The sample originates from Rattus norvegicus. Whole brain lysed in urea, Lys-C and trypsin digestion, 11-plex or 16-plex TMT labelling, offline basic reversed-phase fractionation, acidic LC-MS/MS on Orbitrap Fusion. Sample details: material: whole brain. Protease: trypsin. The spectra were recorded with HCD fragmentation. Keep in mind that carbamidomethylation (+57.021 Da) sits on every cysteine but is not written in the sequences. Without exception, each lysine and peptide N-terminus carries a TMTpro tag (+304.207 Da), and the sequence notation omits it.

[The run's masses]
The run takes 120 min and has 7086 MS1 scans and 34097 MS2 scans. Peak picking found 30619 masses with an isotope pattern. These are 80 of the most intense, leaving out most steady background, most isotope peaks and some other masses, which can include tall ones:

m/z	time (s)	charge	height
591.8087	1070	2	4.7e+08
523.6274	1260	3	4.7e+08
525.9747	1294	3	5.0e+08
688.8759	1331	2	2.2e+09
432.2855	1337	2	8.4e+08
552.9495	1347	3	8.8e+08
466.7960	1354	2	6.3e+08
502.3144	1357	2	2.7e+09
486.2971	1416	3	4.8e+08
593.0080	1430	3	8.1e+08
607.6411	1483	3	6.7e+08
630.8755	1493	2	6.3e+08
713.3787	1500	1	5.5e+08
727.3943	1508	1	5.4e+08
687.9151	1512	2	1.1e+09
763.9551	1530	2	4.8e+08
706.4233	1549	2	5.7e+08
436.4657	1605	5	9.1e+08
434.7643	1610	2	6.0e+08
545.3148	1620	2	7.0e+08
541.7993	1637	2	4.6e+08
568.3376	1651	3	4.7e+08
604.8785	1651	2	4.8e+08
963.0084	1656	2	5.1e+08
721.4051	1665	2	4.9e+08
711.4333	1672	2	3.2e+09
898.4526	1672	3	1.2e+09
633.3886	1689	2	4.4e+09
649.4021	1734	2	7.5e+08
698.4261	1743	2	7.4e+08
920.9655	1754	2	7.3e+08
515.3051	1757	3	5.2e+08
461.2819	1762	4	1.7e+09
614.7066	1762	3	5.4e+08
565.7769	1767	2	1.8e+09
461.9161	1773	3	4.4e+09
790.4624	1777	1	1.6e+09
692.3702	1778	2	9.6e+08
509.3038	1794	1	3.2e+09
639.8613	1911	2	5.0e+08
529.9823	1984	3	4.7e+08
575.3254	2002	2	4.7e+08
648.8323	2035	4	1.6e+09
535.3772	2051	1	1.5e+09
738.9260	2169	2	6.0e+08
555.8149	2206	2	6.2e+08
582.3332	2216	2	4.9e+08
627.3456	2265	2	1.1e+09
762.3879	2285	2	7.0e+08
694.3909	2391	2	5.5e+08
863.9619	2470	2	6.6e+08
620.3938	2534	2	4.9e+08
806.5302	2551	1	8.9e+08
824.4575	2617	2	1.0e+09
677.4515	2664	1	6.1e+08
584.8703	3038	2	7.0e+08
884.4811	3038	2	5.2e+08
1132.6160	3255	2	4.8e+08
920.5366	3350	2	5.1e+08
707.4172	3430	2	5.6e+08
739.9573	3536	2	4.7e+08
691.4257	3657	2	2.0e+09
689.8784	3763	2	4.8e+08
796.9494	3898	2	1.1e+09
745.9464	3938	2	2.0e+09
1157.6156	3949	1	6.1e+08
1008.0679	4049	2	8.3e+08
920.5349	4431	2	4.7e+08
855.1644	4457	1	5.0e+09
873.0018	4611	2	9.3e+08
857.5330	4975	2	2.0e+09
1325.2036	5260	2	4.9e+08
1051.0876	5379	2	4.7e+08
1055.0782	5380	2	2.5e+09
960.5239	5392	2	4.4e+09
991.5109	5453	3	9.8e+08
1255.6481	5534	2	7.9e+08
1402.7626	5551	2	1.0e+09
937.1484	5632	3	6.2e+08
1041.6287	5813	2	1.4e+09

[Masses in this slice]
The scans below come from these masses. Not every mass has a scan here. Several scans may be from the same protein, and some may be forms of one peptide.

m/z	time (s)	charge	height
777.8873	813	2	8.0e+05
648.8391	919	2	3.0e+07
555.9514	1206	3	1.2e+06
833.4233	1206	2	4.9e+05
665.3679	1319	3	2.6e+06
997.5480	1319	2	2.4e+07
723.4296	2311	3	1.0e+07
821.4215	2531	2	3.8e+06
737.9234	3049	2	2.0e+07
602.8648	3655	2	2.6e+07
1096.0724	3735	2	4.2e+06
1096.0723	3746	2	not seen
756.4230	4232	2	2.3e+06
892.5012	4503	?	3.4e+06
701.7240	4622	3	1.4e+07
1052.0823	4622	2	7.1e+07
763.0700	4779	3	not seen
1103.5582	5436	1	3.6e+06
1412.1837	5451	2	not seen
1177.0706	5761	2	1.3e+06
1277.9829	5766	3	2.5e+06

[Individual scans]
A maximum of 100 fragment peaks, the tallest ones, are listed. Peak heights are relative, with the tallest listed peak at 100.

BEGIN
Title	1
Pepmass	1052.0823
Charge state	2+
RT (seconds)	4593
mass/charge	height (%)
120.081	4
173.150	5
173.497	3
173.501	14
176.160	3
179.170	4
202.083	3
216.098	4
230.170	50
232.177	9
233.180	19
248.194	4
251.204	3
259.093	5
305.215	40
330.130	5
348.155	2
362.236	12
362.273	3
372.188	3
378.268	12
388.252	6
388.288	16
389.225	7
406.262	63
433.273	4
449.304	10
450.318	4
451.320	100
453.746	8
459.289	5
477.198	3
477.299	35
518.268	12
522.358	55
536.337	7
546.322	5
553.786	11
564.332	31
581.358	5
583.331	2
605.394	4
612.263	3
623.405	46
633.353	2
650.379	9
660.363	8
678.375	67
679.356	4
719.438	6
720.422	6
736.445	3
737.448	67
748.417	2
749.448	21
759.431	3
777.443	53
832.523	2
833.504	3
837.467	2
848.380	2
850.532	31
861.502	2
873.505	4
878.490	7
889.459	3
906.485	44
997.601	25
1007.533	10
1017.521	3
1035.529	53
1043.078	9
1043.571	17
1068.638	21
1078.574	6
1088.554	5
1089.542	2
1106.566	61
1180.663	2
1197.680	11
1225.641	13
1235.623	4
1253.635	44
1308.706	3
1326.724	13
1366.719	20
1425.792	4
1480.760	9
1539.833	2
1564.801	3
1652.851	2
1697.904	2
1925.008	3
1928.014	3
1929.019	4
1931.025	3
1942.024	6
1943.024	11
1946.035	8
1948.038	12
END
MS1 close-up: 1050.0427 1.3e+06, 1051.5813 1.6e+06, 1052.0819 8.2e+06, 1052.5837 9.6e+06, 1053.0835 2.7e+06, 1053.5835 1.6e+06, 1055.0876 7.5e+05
Annotation:
y1 +K: 451.32
y2 +A: 522.36
y3 +T: 623.41
y4 +N: 737.45
y5 +I: 850.53
y6 +F: 997.60
y7 +A: 1068.64
y8 +E: 1197.68
y9 +E: 1326.72
y10 +V: 1425.79
y11 +N: 1539.83
y13 +AS: 1697.90
b1 +T: 406.26
b2 +A: 477.30
b3 +S: 564.33
b4 +N: 678.38
b5 +V: 777.44
b6 +E: 906.49
b7 +E: 1035.53
b8 +A: 1106.57
b9 +F: 1253.64
b10 +I: 1366.72
b11 +N: 1480.76
b13 +TA: 1652.85
y3-H2O: 605.39
y4-H2O: 719.44
y4-NH3: 720.42
y5-H2O: 832.52
y5-NH3: 833.50
y8-NH3: 1180.66
y9-H2O: 1308.71
b2-H2O: 459.29
b3-H2O: 546.32
b4-H2O: 660.36
b5-H2O: 759.43
b6-NH3: 889.46
b7-H2O: 1017.52
b8-H2O: 1088.55
b8-NH3: 1089.54
b9-H2O: 1235.62
a1: 378.27
a2: 449.30
a3: 536.34
a4: 650.38
a5: 749.45
a6: 878.49
a7: 1007.53
a8: 1078.57
a9: 1225.64
prec-H2O(2+): 1043.08
prec-NH3(2+): 1043.57
SN internal: 202.08
NT internal: 216.10
EE internal: 259.09
EEA internal: 330.13
EAF internal: 348.16
ASNV internal: 372.19
EEAF internal: 477.20
imm F: 120.08
tag ion: 305.22
What it could be:
  TASNVEEAFINTAK 99%
From: Ras-related protein Rab-2A (Rab2a, P05712)

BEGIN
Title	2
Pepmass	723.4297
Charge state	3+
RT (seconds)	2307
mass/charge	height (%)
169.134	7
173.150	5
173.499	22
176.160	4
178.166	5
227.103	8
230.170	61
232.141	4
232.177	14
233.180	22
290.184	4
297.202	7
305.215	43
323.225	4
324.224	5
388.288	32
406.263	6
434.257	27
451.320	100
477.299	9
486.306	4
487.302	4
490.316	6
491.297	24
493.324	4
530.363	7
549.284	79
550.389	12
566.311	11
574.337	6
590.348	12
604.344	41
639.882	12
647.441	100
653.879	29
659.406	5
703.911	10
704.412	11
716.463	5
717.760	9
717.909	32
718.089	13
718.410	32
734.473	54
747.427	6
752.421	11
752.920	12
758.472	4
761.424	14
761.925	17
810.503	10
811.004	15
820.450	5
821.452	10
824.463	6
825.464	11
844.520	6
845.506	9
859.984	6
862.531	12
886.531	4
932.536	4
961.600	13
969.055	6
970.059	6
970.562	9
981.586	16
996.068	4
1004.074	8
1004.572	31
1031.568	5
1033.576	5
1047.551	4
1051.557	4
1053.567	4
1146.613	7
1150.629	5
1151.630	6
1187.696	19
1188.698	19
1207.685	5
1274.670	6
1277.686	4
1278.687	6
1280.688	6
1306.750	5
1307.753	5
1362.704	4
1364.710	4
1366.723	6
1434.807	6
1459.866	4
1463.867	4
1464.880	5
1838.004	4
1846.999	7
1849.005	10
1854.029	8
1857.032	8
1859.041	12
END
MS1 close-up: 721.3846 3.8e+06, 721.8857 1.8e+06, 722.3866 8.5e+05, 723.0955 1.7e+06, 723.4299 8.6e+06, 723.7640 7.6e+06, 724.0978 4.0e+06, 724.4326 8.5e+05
Annotation:
y1 +K: 451.32
y2 +V: 550.39
y3 +P: 647.44
y3(2+): 324.22
y4 +S: 734.47
y5 +Q: 862.53
y6 +V: 961.60
y8 +PE: 1187.70
y9(2+) +K: 810.50
b1 +E: 434.26
b2 +D: 549.28
b3 +K: 981.59
b3(2+): 491.30
b5 +PE: 1207.69
b5(2+): 604.34
b6 +V: 1306.75
b6(2+): 653.88
b7 +Q: 1434.81
b7(2+): 717.91
b8(2+) +S: 761.42
y4-H2O: 716.46
y5-H2O: 844.52
y5-NH3: 845.51
b8-H2O(2+): 752.42
a1: 406.26
prec-NH3(3+): 717.76
PE internal: 227.10
KP internal: 530.36
KPE internal: 659.41
KPEV internal: 758.47
tag ion: 305.22
prec-NH3(3+) iso1: 718.09
b7(2+) iso1: 718.41
b8-H2O(2+) iso1: 752.92
b8(2+) iso1: 761.93
y9(2+) iso1: 811.00
y8 iso1: 1188.70
b6 iso1: 1307.75
What it could be:
  EDKPEVQSPVK 99%
From: (E3-independent) E2 ubiquitin-conjugating enzyme (Ube2o, A0A8I6A0W6)

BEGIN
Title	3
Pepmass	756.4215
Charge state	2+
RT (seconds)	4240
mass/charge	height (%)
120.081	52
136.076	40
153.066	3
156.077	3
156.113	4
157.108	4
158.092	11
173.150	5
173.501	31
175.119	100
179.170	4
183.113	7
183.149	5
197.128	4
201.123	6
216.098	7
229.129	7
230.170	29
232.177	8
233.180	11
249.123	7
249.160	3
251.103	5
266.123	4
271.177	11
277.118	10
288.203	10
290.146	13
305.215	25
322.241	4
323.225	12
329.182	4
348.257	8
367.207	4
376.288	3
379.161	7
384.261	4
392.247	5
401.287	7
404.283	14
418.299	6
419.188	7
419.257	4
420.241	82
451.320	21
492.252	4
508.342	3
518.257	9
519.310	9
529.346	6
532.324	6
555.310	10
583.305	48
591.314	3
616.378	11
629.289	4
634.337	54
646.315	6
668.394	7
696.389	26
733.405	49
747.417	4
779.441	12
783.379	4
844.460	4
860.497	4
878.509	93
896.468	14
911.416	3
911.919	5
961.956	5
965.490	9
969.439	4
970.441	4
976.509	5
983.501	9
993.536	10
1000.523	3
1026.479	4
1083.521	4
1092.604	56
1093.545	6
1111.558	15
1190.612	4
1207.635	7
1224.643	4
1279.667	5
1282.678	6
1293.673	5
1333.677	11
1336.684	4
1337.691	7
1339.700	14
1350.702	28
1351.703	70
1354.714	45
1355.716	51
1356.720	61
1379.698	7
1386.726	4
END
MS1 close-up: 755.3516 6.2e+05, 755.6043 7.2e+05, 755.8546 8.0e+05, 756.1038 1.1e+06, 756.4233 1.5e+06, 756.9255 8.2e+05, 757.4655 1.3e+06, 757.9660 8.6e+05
Annotation:
y1 +R: 175.12
y2 +L: 288.20
y3 +I: 401.29
y4 +Q: 529.35
y5 +S: 616.38
y6 +Y: 779.44
y7 +V: 878.51
y8 +D: 993.54
y9 +V: 1092.60
b1 +D: 420.24
b2 +V: 519.31
b3 +D: 634.34
b4 +V: 733.41
b5 +Y: 896.47
b6 +S: 983.50
b7 +Q: 1111.56
b8 +I: 1224.64
y1-H2O: 157.11
y1-NH3: 158.09
y2-NH3: 271.18
y3-NH3: 384.26
y7-H2O: 860.50
y8-NH3: 976.51
b6-H2O: 965.49
b7-H2O: 1093.55
a1: 392.25
prec-H2O(2+): 747.42
SQ internal: 216.10
YS internal: 251.10
SQI internal: 329.18
YSQ internal: 379.16
imm Y: 136.08
tag ion: 305.22
What it could be:
  DVDVYSQILR 99%
From: Nuclear pore complex protein Nup85 (Nup85, Q4QQS8)

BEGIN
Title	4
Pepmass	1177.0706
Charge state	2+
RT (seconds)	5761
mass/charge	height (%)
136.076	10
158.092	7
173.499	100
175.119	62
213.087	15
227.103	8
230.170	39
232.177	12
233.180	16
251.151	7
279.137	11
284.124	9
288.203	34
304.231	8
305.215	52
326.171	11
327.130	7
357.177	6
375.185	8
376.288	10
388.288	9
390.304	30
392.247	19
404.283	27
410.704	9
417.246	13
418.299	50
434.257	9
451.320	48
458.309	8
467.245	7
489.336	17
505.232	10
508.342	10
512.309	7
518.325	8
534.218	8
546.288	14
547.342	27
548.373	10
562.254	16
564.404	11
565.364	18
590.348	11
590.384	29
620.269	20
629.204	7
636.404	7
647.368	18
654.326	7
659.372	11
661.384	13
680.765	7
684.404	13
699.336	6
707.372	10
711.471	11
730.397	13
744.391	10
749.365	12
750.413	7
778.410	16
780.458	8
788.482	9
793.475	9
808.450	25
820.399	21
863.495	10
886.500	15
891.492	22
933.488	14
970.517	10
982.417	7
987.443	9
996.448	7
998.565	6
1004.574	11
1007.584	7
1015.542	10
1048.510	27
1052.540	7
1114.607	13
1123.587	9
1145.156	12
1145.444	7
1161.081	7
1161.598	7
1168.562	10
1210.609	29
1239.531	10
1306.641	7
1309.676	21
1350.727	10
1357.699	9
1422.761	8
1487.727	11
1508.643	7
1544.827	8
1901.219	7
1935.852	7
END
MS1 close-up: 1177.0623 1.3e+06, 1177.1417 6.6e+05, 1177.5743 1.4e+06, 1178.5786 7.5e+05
Annotation:
y1 +R: 175.12
y2 +I: 288.20
y3 +E: 417.25
y4 +E: 546.29
y5 +I: 659.37
y7 +NI: 886.50
y8 +E: 1015.54
y9 +V: 1114.61
y11 +NE: 1357.70
y15: 1935.85
b1 +L: 418.30
b2 +E: 547.34
b3 +C: 707.37
b5 +CE: 996.45
b7 +NE: 1239.53
y1-NH3: 158.09
a1: 390.30
prec-NH3(2+): 1168.56
ENI internal: 357.18
tag ion: 305.22
What it could be:
  LECCENEVENIIEEIR 99%
From: Negative regulator of ubiquitin-like proteins 1 (Nub1, A0ABK0LZ87)

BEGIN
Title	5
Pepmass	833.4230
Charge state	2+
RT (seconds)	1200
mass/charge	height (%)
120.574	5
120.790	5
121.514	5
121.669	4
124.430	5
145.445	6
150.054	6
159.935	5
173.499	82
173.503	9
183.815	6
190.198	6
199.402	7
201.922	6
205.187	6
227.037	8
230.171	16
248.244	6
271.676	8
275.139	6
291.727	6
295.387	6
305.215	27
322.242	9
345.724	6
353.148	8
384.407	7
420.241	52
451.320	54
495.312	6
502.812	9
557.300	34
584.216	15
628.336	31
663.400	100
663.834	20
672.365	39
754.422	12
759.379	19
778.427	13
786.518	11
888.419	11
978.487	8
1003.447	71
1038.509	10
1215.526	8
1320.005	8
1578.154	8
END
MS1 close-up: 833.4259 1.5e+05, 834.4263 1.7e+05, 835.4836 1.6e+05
Annotation:
y1 +K: 451.32
y3 +PD: 663.40
y4 +D: 778.43
y6 +ME: 1038.51
b1 +D: 420.24
b2 +H: 557.30
b3 +A: 628.34
b4 +M: 759.38
b5 +E: 888.42
b6 +D: 1003.45
b8 +PD: 1215.53
tag ion: 305.22
What it could be:
  DHAMEDPDK 99%
From: (E3-independent) E2 ubiquitin-conjugating enzyme (Ube2o, A0A8I6A0W6)

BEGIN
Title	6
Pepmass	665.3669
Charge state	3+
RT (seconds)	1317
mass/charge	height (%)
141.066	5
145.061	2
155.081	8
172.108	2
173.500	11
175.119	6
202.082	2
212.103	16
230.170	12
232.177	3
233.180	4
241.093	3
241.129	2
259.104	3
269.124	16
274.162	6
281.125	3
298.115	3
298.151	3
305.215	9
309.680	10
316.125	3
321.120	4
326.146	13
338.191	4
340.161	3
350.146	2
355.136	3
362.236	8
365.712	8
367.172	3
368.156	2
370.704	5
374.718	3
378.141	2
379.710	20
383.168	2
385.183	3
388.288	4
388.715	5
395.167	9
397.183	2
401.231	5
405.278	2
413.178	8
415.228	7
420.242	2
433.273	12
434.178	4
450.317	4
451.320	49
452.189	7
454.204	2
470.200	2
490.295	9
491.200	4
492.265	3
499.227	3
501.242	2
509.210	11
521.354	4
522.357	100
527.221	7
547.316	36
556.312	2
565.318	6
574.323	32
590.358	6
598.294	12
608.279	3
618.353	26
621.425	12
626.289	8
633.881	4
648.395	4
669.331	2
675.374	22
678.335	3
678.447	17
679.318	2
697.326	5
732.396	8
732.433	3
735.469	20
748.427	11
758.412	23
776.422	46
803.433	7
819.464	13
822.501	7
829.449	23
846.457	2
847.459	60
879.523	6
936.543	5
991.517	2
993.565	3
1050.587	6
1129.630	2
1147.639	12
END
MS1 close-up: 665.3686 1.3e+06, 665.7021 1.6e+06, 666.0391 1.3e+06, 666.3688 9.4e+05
Annotation:
y1 +K: 451.32
y2 +A: 522.36
y3 +V: 621.43
y4 +G: 678.45
y5 +G: 735.47
y6 +S: 822.50
y7 +G: 879.52
y8 +G: 936.54
y9 +G: 993.57
y10 +G: 1050.59
y11 +P: 1147.64
y11(2+): 574.32
b1 +G: 362.24
b2 +A: 433.27
b3 +G: 490.30
b4 +G: 547.32
b5 +A: 618.35
b6 +G: 675.37
b7 +T: 776.42
b8 +A: 847.46
y11-H2O: 1129.63
y11-H2O(2+): 565.32
b7-H2O: 758.41
b8-H2O: 829.45
a2: 405.28
a5: 590.36
a7: 748.43
a8: 819.46
GS internal: 145.06
PG internal: 155.08
GGS internal: 202.08
PGG internal: 212.10
GGGS internal: 259.10
PGGG internal: 269.12
PGGGG internal: 326.15
PGGGGS internal: 413.18
tag ion: 305.22
What it could be:
  GAGGAGTAPGGGGSGGVAK 99%
From: Src homology 2 domain containing F (Shf, F1M4K0)

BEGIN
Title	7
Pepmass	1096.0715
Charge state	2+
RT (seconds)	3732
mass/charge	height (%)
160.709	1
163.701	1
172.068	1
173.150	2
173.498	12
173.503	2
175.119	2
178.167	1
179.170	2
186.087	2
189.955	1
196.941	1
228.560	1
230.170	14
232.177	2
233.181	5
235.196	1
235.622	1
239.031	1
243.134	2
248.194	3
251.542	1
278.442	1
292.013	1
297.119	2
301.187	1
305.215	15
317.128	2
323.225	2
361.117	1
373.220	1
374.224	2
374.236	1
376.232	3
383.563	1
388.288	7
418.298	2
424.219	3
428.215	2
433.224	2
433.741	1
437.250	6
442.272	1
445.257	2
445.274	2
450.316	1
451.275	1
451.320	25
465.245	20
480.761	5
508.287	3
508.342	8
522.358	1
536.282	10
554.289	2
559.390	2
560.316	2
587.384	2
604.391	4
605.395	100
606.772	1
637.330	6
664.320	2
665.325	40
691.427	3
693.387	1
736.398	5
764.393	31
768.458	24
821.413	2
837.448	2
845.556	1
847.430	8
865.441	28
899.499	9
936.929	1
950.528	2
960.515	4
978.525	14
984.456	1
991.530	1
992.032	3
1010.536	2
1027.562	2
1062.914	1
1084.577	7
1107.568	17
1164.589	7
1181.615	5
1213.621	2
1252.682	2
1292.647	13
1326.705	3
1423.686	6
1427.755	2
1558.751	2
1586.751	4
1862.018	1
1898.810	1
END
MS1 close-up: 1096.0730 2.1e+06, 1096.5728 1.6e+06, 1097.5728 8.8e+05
Annotation:
y1 +K: 451.32
y2 +G: 508.34
y3 +P: 605.40
y4 +Y: 768.46
y5 +M: 899.50
y6 +Q: 1027.56
y7 +G: 1084.58
y8 +E: 1213.62
y9 +L: 1326.71
y10 +T: 1427.76
b1 +C: 465.25
b2 +A: 536.28
b3 +E: 665.33
b4 +V: 764.39
b5 +T: 865.44
b6 +L: 978.53
b7 +E: 1107.57
b8 +G: 1164.59
b9 +Q: 1292.65
b10 +M: 1423.69
b11 +Y: 1586.75
y3-H2O: 587.38
y6-NH3: 1010.54
b5-H2O: 847.43
b6-H2O: 960.52
a1: 437.25
a2: 508.29
a3: 637.33
a4: 736.40
a5: 837.45
a6: 950.53
a11: 1558.75
GQ internal: 186.09
LE internal: 243.13
GQM internal: 317.13
LEGQ internal: 428.22
tag ion: 305.22
What it could be:
  CAEVTLEGQMYPGK 99%
From: LRP chaperone MESD (Mesd, Q5U2R7)

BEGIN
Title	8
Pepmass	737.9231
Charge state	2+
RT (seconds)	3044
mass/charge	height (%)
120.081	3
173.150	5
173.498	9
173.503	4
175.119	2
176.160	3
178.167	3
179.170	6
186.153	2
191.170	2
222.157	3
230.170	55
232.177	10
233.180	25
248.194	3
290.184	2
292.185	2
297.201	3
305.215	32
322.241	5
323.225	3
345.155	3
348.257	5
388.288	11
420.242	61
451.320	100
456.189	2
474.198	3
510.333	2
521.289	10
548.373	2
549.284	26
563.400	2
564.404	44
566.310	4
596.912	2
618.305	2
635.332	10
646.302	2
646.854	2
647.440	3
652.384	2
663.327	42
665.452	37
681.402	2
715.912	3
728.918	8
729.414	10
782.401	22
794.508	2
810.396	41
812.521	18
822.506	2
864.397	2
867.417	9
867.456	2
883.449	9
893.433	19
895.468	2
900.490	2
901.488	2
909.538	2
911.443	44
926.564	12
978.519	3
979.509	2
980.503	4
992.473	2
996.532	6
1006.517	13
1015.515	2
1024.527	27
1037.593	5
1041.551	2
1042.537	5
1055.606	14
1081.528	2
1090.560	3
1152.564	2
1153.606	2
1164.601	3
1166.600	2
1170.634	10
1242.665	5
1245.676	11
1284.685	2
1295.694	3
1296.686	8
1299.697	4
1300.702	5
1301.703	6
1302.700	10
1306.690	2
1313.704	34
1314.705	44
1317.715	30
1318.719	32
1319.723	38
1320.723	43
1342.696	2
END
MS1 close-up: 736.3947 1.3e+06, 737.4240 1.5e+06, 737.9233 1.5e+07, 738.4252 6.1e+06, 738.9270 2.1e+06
Annotation:
y1 +K: 451.32
y2 +L: 564.40
y3 +T: 665.45
y4 +F: 812.52
y5 +N: 926.56
y6 +E: 1055.61
b1 +D: 420.24
b2 +E: 549.28
b3 +N: 663.33
b4 +F: 810.40
b5 +T: 911.44
b6 +L: 1024.53
y3-H2O: 647.44
y4-H2O: 794.51
y5-NH3: 909.54
y6-H2O: 1037.59
b3-NH3: 646.30
b5-H2O: 893.43
b6-H2O: 1006.52
a2: 521.29
a3: 635.33
a4: 782.40
a5: 883.45
a6: 996.53
prec-H2O(2+): 728.92
prec-NH3(2+): 729.41
imm F: 120.08
tag ion: 305.22
What it could be:
  DENFTLK 99%
From: Peptidyl-prolyl cis-trans isomerase F, mitochondrial (Ppif, P29117)

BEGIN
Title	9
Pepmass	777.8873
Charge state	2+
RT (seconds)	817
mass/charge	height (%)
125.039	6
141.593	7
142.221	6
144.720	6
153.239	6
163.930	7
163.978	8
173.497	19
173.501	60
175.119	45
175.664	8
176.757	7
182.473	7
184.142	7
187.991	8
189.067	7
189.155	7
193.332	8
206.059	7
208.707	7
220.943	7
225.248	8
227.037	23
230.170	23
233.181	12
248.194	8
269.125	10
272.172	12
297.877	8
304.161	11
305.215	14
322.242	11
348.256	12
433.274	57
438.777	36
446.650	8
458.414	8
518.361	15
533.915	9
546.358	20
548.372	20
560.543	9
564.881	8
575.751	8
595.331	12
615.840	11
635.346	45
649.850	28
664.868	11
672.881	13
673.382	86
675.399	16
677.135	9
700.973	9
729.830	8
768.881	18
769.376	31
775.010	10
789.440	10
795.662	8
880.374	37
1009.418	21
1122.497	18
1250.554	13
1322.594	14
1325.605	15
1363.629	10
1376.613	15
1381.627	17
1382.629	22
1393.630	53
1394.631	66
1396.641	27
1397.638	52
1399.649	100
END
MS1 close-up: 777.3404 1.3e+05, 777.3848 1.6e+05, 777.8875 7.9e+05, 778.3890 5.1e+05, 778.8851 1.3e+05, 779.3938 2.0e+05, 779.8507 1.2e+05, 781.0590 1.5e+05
Annotation:
y1 +R: 175.12
y2 +E: 304.16
y9: 880.37
y10 +E: 1009.42
y11 +L: 1122.50
b1 +Q: 433.27
b2 +L: 546.36
b3 +E: 675.40
b4 +N: 789.44
b11-NH3: 1363.63
a2: 518.36
prec-H2O(2+): 768.88
prec-NH3(2+): 769.38
tag ion: 305.22
What it could be:
  QLENGGSSSSER 99%
From: Nuclear pore complex protein Nup50 (Nup50, O08587)

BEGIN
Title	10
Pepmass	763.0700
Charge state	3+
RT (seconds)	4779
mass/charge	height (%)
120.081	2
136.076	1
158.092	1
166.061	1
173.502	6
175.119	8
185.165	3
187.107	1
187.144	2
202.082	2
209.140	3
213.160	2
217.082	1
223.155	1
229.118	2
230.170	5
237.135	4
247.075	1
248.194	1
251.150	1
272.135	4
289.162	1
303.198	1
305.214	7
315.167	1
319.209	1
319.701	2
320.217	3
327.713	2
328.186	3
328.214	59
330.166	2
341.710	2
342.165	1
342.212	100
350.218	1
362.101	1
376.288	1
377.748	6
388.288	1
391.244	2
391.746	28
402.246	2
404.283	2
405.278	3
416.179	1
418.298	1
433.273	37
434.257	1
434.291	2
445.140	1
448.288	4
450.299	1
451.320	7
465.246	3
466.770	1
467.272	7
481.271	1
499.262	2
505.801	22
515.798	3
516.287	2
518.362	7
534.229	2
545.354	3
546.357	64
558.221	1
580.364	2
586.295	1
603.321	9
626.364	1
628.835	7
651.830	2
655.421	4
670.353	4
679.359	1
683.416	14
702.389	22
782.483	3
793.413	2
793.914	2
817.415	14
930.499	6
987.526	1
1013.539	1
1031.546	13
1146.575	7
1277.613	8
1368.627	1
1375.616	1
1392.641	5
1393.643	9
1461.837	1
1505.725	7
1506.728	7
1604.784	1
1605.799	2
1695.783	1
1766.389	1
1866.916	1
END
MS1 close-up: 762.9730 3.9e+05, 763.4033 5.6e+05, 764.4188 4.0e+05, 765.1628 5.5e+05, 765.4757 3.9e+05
Annotation:
y1 +R: 175.12
y2 +N: 289.16
y3 +L: 402.25
y4 +N: 516.29
y5 +S: 603.32
y6 +V: 702.39
y7 +D: 817.42
y8 +I: 930.50
y9 +T: 1031.55
y10 +D: 1146.58
y11 +M: 1277.61
y12 +D: 1392.64
y13 +I: 1505.73
y14 +V: 1604.78
b1 +Q: 433.27
b2 +I: 546.36
b3 +H: 683.42
b3(2+): 342.21
b4 +V: 782.48
b4(2+): 391.75
b5(2+) +I: 448.29
b6(2+) +D: 505.80
b8(2+) +MD: 628.84
b9(2+) +T: 679.36
b11(2+) +ID: 793.41
y1-NH3: 158.09
y2-NH3: 272.14
y4-NH3: 499.26
y5-NH3: 586.30
y9-H2O: 1013.54
y12-NH3: 1375.62
b9-H2O(2+): 670.35
a1: 405.28
a2: 518.36
a3: 655.42
VI-CO internal: 185.17
VS internal: 187.11
SN internal: 202.08
HV-CO internal: 209.14
VI internal: 213.16
DT internal: 217.08
IH-CO internal: 223.16
ID internal: 229.12
HV internal: 237.14
DM internal: 247.08
IH internal: 251.15
SNL internal: 315.17
VID internal: 328.19
DTI internal: 330.17
IHV internal: 350.22
DMD internal: 362.10
DVSN internal: 416.18
HVID internal: 465.25
tag ion: 305.21
b11(2+) iso1: 793.91
y12 iso1: 1393.64
y13 iso1: 1506.73
y14 iso1: 1605.80
What it could be:
  QIHVIDMDTIDVSNLNR 99%
From: NEDD8-activating enzyme E1 catalytic subunit (Uba3, Q99MI7)

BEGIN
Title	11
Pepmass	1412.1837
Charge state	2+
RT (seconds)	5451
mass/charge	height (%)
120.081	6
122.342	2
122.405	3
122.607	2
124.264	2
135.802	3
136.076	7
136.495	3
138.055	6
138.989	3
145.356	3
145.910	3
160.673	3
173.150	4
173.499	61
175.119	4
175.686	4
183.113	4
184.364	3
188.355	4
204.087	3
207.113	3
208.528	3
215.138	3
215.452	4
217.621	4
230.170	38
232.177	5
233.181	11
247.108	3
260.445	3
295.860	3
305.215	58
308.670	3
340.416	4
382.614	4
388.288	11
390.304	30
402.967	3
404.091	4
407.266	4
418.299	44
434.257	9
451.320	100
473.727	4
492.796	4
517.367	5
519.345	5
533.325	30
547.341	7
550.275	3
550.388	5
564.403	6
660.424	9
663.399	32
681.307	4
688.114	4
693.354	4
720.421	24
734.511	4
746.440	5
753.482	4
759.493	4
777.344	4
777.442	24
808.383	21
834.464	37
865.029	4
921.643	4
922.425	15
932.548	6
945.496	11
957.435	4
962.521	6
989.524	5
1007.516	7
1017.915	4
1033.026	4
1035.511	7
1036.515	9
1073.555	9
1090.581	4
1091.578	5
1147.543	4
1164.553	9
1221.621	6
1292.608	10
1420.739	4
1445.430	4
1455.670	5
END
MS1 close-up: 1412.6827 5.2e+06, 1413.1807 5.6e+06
Annotation:
y1 +K: 451.32
y3 +PD: 663.40
y4 +G: 720.42
y5 +G: 777.44
y6 +G: 834.46
y7 +Q: 962.52
y8 +Q: 1090.58
y9 +M: 1221.62
b1 +I: 418.30
b2 +D: 533.33
b3 +C: 693.35
b4 +D: 808.38
b5 +N: 922.43
b6 +L: 1035.51
b7 +E: 1164.55
b8 +Q: 1292.61
b9 +Y: 1455.67
y7-NH3: 945.50
y8-NH3: 1073.56
a1: 390.30
a6: 1007.52
imm F: 120.08
imm Y: 136.08
tag ion: 305.22
b6 iso1: 1036.52
y8 iso1: 1091.58
What it could be:
  IDCDNLEQYFMQQGGGPDK 99%
From: ATP-dependent RNA helicase DDX1 (Ddx1, Q641Y8)

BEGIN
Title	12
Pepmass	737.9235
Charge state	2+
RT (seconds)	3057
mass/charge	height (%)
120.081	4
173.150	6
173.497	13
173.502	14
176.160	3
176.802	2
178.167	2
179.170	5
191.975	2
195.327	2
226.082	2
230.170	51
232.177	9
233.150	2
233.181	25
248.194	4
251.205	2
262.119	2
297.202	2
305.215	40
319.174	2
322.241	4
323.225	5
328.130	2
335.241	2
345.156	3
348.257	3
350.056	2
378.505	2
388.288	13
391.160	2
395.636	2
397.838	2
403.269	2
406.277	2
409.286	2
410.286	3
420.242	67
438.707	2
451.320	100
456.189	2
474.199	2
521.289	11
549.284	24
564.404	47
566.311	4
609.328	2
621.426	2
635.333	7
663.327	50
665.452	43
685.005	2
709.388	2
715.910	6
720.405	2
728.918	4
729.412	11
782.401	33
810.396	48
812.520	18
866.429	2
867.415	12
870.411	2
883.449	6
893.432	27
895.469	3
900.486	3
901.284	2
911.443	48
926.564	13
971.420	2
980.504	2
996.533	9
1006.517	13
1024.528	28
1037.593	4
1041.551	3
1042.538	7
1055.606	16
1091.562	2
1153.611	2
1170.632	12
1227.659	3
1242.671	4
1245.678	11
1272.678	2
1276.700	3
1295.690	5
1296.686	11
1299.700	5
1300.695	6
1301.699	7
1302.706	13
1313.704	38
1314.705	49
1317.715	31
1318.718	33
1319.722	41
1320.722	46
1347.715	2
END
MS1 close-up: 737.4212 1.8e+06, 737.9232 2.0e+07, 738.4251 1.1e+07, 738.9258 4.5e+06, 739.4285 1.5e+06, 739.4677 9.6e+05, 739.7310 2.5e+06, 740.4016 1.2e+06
Same precursor as scan 8 and at about the same time. The peaks in common include that scan's b5, b6, y1, y2, y3, y4, y5 and y6.
Annotation:
y1 +K: 451.32
y2 +L: 564.40
y3 +T: 665.45
y4 +F: 812.52
y5 +N: 926.56
y6 +E: 1055.61
b1 +D: 420.24
b2 +E: 549.28
b3 +N: 663.33
b4 +F: 810.40
b5 +T: 911.44
b6 +L: 1024.53
y6-H2O: 1037.59
b5-H2O: 893.43
b6-H2O: 1006.52
a2: 521.29
a3: 635.33
a4: 782.40
a5: 883.45
a6: 996.53
prec-H2O(2+): 728.92
prec-NH3(2+): 729.41
NF internal: 262.12
ENF internal: 391.16
imm F: 120.08
tag ion: 305.22
What it could be:
  DENFTLK 99%
From: Peptidyl-prolyl cis-trans isomerase F, mitochondrial (Ppif, P29117)

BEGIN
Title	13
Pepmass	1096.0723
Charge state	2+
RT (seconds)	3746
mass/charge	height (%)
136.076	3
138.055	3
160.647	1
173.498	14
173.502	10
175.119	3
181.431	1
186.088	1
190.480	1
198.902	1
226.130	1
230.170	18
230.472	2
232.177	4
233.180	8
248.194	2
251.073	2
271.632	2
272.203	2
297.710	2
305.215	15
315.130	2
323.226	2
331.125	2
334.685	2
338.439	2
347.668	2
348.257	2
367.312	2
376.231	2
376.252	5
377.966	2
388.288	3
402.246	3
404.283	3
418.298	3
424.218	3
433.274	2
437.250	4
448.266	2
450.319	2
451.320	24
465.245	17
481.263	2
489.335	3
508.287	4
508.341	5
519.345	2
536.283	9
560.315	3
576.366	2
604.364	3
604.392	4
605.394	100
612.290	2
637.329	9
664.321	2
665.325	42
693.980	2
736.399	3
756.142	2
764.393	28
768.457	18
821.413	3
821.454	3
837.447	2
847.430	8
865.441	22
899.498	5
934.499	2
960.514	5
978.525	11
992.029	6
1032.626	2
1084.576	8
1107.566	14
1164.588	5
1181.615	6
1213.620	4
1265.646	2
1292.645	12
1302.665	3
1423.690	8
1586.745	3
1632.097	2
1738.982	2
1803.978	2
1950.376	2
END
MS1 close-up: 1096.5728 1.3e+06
Same precursor as scan 7 and at about the same time. The peaks in common include scan 7's b11, y1, y2, y3, y4, y5, y7 and y8.
Annotation:
y1 +K: 451.32
y2 +G: 508.34
y3 +P: 605.39
y4 +Y: 768.46
y5 +M: 899.50
y7 +GQ: 1084.58
y8 +E: 1213.62
b1 +C: 465.25
b2 +A: 536.28
b3 +E: 665.33
b4 +V: 764.39
b5 +T: 865.44
b6 +L: 978.53
b7 +E: 1107.57
b8 +G: 1164.59
b9 +Q: 1292.65
b10 +M: 1423.69
b11 +Y: 1586.75
b5-H2O: 847.43
b6-H2O: 960.51
a1: 437.25
a2: 508.29
a3: 637.33
a4: 736.40
a5: 837.45
GQ internal: 186.09
EGQ internal: 315.13
imm Y: 136.08
tag ion: 305.22
What it could be:
  CAEVTLEGQMYPGK 99%
From: LRP chaperone MESD (Mesd, Q5U2R7)

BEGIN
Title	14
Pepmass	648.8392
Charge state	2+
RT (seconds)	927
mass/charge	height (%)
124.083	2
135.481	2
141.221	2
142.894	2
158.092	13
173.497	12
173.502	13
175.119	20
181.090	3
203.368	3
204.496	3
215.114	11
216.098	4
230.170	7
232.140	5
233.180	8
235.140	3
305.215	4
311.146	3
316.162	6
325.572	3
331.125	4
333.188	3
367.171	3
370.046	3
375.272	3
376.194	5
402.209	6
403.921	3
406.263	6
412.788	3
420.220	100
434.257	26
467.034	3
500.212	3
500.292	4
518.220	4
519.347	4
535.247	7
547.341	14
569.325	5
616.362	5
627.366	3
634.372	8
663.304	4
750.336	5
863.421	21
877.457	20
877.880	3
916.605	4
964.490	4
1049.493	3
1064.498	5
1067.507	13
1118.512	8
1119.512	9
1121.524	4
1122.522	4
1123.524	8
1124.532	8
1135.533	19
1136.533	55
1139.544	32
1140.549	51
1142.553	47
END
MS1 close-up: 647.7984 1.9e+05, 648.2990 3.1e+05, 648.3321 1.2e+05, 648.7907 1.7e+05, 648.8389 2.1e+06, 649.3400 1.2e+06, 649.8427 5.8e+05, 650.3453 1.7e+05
Annotation:
y1 +R: 175.12
y2 +G: 232.14
y3 +T: 333.19
y4 +S: 420.22
y5 +D: 535.25
y6 +Q: 663.30
y7 +S: 750.34
y8 +L: 863.42
b1 +E: 434.26
b2 +L: 547.34
b3 +S: 634.37
b5 +QD: 877.46
b6 +S: 964.49
y1-NH3: 158.09
y2-NH3: 215.11
y3-NH3: 316.16
y4-H2O: 402.21
y5-NH3: 518.22
b3-H2O: 616.36
a1: 406.26
a2: 519.35
SQ internal: 216.10
SQD internal: 331.13
tag ion: 305.22
What it could be:
  ELSQDSTGR 99%
From: Spermine synthase (Sms, Q3MIE9)

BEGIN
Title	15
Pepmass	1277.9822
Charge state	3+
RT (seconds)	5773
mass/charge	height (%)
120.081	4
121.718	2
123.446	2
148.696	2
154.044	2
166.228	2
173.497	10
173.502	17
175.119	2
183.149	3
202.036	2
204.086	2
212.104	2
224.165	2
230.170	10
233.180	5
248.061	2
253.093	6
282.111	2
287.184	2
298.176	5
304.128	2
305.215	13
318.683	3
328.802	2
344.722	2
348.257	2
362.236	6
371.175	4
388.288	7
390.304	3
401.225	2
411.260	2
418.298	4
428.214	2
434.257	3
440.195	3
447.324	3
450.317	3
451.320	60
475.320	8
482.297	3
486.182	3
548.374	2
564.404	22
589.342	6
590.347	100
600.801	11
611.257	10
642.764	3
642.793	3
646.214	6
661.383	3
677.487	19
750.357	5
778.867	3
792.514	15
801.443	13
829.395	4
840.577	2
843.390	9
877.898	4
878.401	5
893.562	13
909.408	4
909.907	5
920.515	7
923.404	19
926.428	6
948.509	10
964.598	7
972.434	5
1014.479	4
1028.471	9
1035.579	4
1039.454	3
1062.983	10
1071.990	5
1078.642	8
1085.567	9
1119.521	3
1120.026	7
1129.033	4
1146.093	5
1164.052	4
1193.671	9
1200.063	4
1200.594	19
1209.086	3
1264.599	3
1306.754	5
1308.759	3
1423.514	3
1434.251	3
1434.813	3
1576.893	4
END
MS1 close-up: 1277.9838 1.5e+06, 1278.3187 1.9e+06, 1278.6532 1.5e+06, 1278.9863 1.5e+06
Annotation:
y1 +K: 451.32
y2 +L: 564.40
y3 +L: 677.49
y4 +D: 792.51
y5 +T: 893.56
y6 +A: 964.60
y7 +N: 1078.64
y8 +D: 1193.67
y9 +L: 1306.75
y10 +Q: 1434.81
y12 +AA: 1576.89
b1 +G: 362.24
b2 +L: 475.32
b3 +D: 590.35
b5 +PN: 801.44
b6 +F: 948.51
b7 +H: 1085.57
b8 +D: 1200.59
b8(2+): 600.80
b11(2+) +PDS: 750.36
b12(2+) +G: 778.87
b13(2+) +E: 843.39
b14(2+) +C: 923.40
b16(2+) +PL: 1028.47
b17(2+) +S: 1071.99
b19(2+) +LA: 1164.05
b17-H2O(2+): 1062.98
b18-H2O(2+): 1119.52
b18-NH3(2+): 1120.03
a2: 447.32
a6: 920.52
PN internal: 212.10
HD internal: 253.09
PLS internal: 298.18
CPL internal: 371.18
PLSL internal: 411.26
AQLD internal: 428.21
PLSLA internal: 482.30
PDSGE internal: 486.18
PNFHD internal: 611.26
PDSGEC internal: 646.21
imm F: 120.08
tag ion: 305.22
What it could be:
  GLDPNFHDPDSGECPLSLAAQLDNATDLLK 99%
From: SH3 and multiple ankyrin repeat domains protein 3 (Shank3, Q9JLU4)

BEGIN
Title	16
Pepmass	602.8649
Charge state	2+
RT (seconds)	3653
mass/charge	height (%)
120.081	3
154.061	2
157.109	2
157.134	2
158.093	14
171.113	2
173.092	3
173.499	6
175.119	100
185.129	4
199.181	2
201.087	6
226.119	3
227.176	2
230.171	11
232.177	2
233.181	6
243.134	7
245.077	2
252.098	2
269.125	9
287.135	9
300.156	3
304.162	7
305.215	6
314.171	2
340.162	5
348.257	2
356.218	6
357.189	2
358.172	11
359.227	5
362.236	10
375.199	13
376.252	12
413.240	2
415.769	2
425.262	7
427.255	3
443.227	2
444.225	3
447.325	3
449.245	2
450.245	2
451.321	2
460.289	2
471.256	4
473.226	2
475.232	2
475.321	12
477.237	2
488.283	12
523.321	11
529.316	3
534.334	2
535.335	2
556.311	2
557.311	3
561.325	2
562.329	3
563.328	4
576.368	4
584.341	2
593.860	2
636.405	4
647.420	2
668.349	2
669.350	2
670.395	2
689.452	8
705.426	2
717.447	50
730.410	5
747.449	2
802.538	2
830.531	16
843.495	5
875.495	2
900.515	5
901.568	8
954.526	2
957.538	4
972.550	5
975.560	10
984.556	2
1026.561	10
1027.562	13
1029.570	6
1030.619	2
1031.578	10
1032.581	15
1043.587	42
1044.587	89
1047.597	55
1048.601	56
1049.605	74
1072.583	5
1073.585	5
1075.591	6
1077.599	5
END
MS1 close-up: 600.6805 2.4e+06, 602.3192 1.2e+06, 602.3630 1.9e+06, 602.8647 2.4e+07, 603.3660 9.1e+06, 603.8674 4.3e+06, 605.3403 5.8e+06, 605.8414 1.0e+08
Annotation:
y1 +R: 175.12
y2 +E: 304.16
y3 +A: 375.20
y4 +L: 488.28
y6 +EI: 730.41
y7 +L: 843.50
b1 +G: 362.24
b2 +L: 475.32
b4 +EI: 717.45
b5 +L: 830.53
b6 +A: 901.57
b7 +E: 1030.62
y1-H2O: 157.11
y1-NH3: 158.09
y2-NH3: 287.14
y3-H2O: 357.19
y3-NH3: 358.17
y4-NH3: 471.26
y5-NH3: 584.34
a2: 447.33
a3: 576.37
a4: 689.45
a5: 802.54
prec-H2O(2+): 593.86
LAE internal: 314.17
LEI internal: 356.22
EILA internal: 427.26
tag ion: 305.22
What it could be:
  GLEILAER 99%
From: Negative regulator of ubiquitin-like proteins 1 (Nub1, A0ABK0LZ87)

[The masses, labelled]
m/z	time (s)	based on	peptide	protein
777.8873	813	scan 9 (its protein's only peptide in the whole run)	QLENGGSSSSER	Nup50 (rests on one peptide)
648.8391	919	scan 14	ELSQDSTGR	Sms
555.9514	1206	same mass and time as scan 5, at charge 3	DHAMEDPDK	Ube2o
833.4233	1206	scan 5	DHAMEDPDK	Ube2o
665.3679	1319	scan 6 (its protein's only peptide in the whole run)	GAGGAGTAPGGGGSGGVAK	Shf (rests on one peptide)
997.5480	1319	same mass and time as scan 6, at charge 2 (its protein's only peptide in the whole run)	GAGGAGTAPGGGGSGGVAK	Shf (rests on one peptide)
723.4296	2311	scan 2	EDKPEVQSPVK	Ube2o
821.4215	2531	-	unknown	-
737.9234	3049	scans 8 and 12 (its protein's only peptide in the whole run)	DENFTLK	Ppif (rests on one peptide)
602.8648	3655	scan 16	GLEILAER	Nub1
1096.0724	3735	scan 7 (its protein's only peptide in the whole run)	CAEVTLEGQMYPGK	Mesd (rests on one peptide)
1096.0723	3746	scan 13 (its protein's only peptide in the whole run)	CAEVTLEGQMYPGK	Mesd (rests on one peptide)
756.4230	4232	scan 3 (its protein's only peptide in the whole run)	DVDVYSQILR	Nup85 (rests on one peptide)
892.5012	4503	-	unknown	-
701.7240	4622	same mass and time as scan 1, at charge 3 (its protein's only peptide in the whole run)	TASNVEEAFINTAK	Rab2a (rests on one peptide)
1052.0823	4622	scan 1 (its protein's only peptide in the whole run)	TASNVEEAFINTAK	Rab2a (rests on one peptide)
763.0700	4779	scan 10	QIHVIDMDTIDVSNLNR	Uba3
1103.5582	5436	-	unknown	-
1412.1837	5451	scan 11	IDCDNLEQYFMQQGGGPDK	Ddx1
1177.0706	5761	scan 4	LECCENEVENIIEEIR	Nub1
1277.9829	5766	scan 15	GLDPNFHDPDSGECPLSLAAQLDNATDLLK	Shank3

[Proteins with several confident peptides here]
- Scans 2 and 5: 2 peptides of (E3-independent) E2 ubiquitin-conjugating enzyme (Ube2o, A0A8I6A0W6). These scans cover residues 407-415 and 889-899 of its 1291 residues.
- Scans 4 and 16: 2 peptides of Negative regulator of ubiquitin-like proteins 1 (Nub1, A0ABK0LZ87). These scans cover residues 57-72 and 200-207 of its 621 residues.